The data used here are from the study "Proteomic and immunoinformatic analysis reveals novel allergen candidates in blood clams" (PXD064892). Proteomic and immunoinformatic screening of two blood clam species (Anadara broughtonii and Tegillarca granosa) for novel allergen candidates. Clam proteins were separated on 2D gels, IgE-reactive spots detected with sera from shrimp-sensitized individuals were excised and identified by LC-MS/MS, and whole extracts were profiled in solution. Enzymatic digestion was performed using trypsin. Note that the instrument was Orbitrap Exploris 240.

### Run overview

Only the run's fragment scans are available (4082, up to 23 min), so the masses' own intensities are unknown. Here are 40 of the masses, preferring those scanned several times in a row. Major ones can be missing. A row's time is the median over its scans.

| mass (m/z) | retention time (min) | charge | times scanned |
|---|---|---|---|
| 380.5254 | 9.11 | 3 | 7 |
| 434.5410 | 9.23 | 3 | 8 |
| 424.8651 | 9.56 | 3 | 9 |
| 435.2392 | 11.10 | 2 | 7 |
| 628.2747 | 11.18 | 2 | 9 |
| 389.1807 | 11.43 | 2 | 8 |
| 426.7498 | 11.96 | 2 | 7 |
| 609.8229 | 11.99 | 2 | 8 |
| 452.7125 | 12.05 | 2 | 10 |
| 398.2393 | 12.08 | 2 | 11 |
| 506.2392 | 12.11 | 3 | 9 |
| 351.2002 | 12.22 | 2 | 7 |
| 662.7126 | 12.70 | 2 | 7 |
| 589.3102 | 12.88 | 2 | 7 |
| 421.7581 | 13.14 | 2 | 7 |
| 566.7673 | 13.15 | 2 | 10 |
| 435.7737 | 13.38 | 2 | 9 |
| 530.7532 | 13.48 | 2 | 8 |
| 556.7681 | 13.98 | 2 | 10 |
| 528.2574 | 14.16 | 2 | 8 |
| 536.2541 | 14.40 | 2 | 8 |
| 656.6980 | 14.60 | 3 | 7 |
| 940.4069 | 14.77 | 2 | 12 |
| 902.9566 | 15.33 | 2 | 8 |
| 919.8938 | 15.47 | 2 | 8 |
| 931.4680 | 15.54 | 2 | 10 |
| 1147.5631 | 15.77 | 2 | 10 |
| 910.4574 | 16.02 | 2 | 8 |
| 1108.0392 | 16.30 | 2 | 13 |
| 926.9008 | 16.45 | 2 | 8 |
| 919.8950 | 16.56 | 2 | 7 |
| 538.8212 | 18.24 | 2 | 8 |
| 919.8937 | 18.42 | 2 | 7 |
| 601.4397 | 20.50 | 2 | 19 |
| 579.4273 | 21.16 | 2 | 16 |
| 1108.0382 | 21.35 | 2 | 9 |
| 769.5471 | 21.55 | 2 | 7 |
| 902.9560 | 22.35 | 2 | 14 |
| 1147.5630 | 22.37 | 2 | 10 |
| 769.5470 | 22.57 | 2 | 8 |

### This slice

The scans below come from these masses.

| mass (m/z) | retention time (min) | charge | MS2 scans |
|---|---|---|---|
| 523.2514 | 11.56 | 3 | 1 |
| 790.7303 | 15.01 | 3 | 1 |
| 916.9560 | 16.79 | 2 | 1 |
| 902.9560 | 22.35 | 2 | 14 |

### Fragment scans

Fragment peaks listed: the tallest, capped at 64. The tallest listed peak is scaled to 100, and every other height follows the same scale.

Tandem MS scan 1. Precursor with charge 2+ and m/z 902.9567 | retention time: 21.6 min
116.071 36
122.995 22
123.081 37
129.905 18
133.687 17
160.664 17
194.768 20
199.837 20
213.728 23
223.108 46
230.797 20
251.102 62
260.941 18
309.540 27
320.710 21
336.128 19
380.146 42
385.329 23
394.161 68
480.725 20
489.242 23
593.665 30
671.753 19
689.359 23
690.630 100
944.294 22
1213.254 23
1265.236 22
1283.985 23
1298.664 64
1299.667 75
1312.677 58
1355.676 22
Peptide call: SYE(me)LPDGQVISIGNE(me)R
Probability: 0.25
Other contenders: SYELPDGQIITIGNER, probability 0.05
More than one peptide fits the precursor and some of the fragments.
Interpreted peaks (best match):
1299.667	y12+i
394.161	b3
1298.664	y12
251.102	b2
223.108	a2
489.242	y4
689.359	y6
1355.676	b13-H2O

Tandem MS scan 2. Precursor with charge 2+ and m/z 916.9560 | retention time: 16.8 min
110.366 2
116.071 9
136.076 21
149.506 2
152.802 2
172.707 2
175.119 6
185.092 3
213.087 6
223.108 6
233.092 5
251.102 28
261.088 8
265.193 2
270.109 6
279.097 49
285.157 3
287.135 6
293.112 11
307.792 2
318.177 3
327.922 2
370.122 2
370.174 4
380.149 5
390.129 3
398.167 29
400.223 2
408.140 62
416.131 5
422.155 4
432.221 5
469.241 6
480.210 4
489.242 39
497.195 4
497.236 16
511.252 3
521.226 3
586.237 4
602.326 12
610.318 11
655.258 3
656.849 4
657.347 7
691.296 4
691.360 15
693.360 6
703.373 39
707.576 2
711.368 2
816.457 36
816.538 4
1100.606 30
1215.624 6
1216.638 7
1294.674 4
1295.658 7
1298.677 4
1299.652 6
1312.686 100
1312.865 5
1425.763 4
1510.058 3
Peptide call: DYELPDGQVITIGNE(me)R
Probability: 0.90
Interpreted peaks:
1312.686	y12
408.140	b3
279.097	b2
703.373	y6
489.242	y4
816.457	y7
1100.606	y10
398.167	int(PDGQ)
251.102	a2
136.076	imm. Y
497.236	int(PDGQV)
602.326	y5
610.318	int(PDGQVI)
293.112	int(YE)
261.088	b2-H2O
1295.658	y12-NH3
1216.638	y11+i
213.087	int(PD)
1215.624	y11
175.119	y1
270.109	int(PDG)
432.221	y3
380.149	a3
1294.674	y12-H2O
1425.763	y13
656.849	y12^2
185.092	int(PD-CO)
285.157	int(GQV)
390.129	b3-H2O
521.226	b4
318.177	y2

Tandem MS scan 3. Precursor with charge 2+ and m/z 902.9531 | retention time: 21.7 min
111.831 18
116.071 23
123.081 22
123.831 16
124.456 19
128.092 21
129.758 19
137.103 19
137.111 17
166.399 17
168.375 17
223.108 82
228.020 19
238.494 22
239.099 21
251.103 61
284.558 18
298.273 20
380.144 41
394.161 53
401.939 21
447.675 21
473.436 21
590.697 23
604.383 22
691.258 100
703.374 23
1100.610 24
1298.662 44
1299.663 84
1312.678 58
Peptide call: SYELPDGQVISIGNE(me)R(me)
Probability: 0.25
Other contenders: SYELPDGQIITIGNER, probability 0.10
More than one peptide fits the precursor and some of the fragments.
Interpreted peaks (best match):
223.108	a2
251.103	b2
1312.678	y12
380.144	b3
1100.610	y10
703.374	y6

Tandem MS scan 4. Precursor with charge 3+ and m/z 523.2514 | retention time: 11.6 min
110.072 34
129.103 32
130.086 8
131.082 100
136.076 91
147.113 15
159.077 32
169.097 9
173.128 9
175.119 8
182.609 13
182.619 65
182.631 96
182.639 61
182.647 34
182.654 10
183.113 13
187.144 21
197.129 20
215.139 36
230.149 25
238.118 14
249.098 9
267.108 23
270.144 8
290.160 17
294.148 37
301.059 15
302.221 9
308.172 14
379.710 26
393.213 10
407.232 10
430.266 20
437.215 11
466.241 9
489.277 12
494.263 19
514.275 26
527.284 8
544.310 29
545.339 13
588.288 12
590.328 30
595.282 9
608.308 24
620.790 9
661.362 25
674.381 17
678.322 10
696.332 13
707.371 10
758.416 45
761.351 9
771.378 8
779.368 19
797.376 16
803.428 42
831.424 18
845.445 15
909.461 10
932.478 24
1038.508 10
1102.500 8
Peptide call: SAGLHETTYNSIM(ox)K
Probability: 0.50
Other contenders: SAGIHETTYNSIM(ox)K, probability 0.50
The I/L forms fit the peaks equally well.
Interpreted peaks (best match):
131.082	a2
136.076	imm. Y
294.148	y2
110.072	imm. H
129.103	y1-H2O
159.077	b2
544.310	y5-CH4SO
230.149	y2-CH4SO
608.308	y5
430.266	y4-CH4SO
494.263	y4
779.368	b8-H2O
797.376	b8
147.113	y1
308.172	int(GLH)
696.332	b7
437.215	int(GLHE)
707.371	y6-CH4SO
407.232	y3
678.322	b7-H2O
1038.508	y9-CH4SO
909.461	y8-CH4SO
466.241	b5
595.282	b6
130.086	y1-NH3
771.378	y6
1102.500	y9

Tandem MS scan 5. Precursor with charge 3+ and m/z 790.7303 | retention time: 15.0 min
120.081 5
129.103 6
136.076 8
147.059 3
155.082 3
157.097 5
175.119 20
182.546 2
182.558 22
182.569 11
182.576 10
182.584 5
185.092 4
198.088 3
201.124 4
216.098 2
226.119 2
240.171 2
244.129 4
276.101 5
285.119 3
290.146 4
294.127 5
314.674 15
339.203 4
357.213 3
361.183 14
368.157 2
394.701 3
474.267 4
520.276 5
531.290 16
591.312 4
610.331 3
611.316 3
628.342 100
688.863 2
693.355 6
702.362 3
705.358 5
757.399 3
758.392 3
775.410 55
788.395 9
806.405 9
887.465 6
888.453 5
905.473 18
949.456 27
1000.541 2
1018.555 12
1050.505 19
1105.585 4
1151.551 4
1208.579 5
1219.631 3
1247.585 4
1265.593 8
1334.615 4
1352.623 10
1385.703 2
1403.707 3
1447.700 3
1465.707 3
Peptide call: KDLYANTVLSGGSTM(cam)FPGIADR
Probability: 0.70
Interpreted peaks:
628.342	y6
775.410	y7
175.119	y1
905.473	b8
531.290	y5
314.674	y6^2
361.183	y3
1018.555	b9
1352.623	y13
806.405	b7
788.395	b7-H2O
1265.593	y12
136.076	imm. Y
887.465	b8-H2O
888.453	b8-NH3
120.081	imm. F
520.276	b4
1208.579	y11
705.358	b6
474.267	y4
290.146	y2
1334.615	y13-H2O
591.312	b5
1247.585	y12-H2O
339.203	b3-H2O
1105.585	b10
244.129	b2
201.124	int(TV)
1151.551	y10
1465.707	y14
198.088	int(NT-H2O)
611.316	y6-NH3
1447.700	y14-H2O
394.701	b7-H2O^2
357.213	b3
1219.631	b12
155.082	int(PG)
757.399	y7-H2O
1000.541	b9-H2O
226.119	b2-H2O
216.098	int(NT)

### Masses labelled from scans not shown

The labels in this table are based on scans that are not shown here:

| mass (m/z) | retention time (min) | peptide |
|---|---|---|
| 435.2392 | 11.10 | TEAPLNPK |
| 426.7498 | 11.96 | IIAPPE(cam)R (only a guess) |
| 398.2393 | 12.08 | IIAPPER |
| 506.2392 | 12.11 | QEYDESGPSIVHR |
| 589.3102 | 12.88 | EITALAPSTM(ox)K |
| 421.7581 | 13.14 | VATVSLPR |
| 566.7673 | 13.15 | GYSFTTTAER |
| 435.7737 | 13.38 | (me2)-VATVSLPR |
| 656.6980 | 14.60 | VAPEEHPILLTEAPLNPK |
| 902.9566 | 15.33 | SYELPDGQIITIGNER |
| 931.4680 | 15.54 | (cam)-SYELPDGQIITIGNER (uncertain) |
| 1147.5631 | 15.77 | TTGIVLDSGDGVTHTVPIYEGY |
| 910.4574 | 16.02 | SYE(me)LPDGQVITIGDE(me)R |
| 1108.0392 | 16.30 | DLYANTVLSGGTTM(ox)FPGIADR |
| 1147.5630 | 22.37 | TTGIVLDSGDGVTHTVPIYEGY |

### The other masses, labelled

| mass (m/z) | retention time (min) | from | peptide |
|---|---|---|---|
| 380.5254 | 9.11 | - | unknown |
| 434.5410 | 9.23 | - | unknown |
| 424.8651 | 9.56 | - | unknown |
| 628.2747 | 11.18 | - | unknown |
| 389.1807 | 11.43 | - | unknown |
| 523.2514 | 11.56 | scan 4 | SAGLHETTYNSIM(ox)K (I or L uncertain) |
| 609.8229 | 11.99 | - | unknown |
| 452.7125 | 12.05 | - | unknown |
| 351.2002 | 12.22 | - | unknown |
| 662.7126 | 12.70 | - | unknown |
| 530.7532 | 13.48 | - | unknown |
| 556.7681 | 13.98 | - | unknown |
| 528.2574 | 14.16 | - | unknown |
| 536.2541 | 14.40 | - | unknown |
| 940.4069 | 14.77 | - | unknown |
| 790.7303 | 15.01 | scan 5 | KDLYANTVLSGGSTM(cam)FPGIADR (uncertain) |
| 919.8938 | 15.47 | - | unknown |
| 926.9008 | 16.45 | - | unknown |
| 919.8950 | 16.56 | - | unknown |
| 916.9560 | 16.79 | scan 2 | DYELPDGQVITIGNE(me)R |
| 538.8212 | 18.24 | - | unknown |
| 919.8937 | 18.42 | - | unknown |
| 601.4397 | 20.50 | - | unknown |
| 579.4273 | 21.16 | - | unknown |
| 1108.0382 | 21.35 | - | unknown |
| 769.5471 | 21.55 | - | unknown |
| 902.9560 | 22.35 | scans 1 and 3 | SYELPDGQVISIGNE(me)R(me) (only a guess) |
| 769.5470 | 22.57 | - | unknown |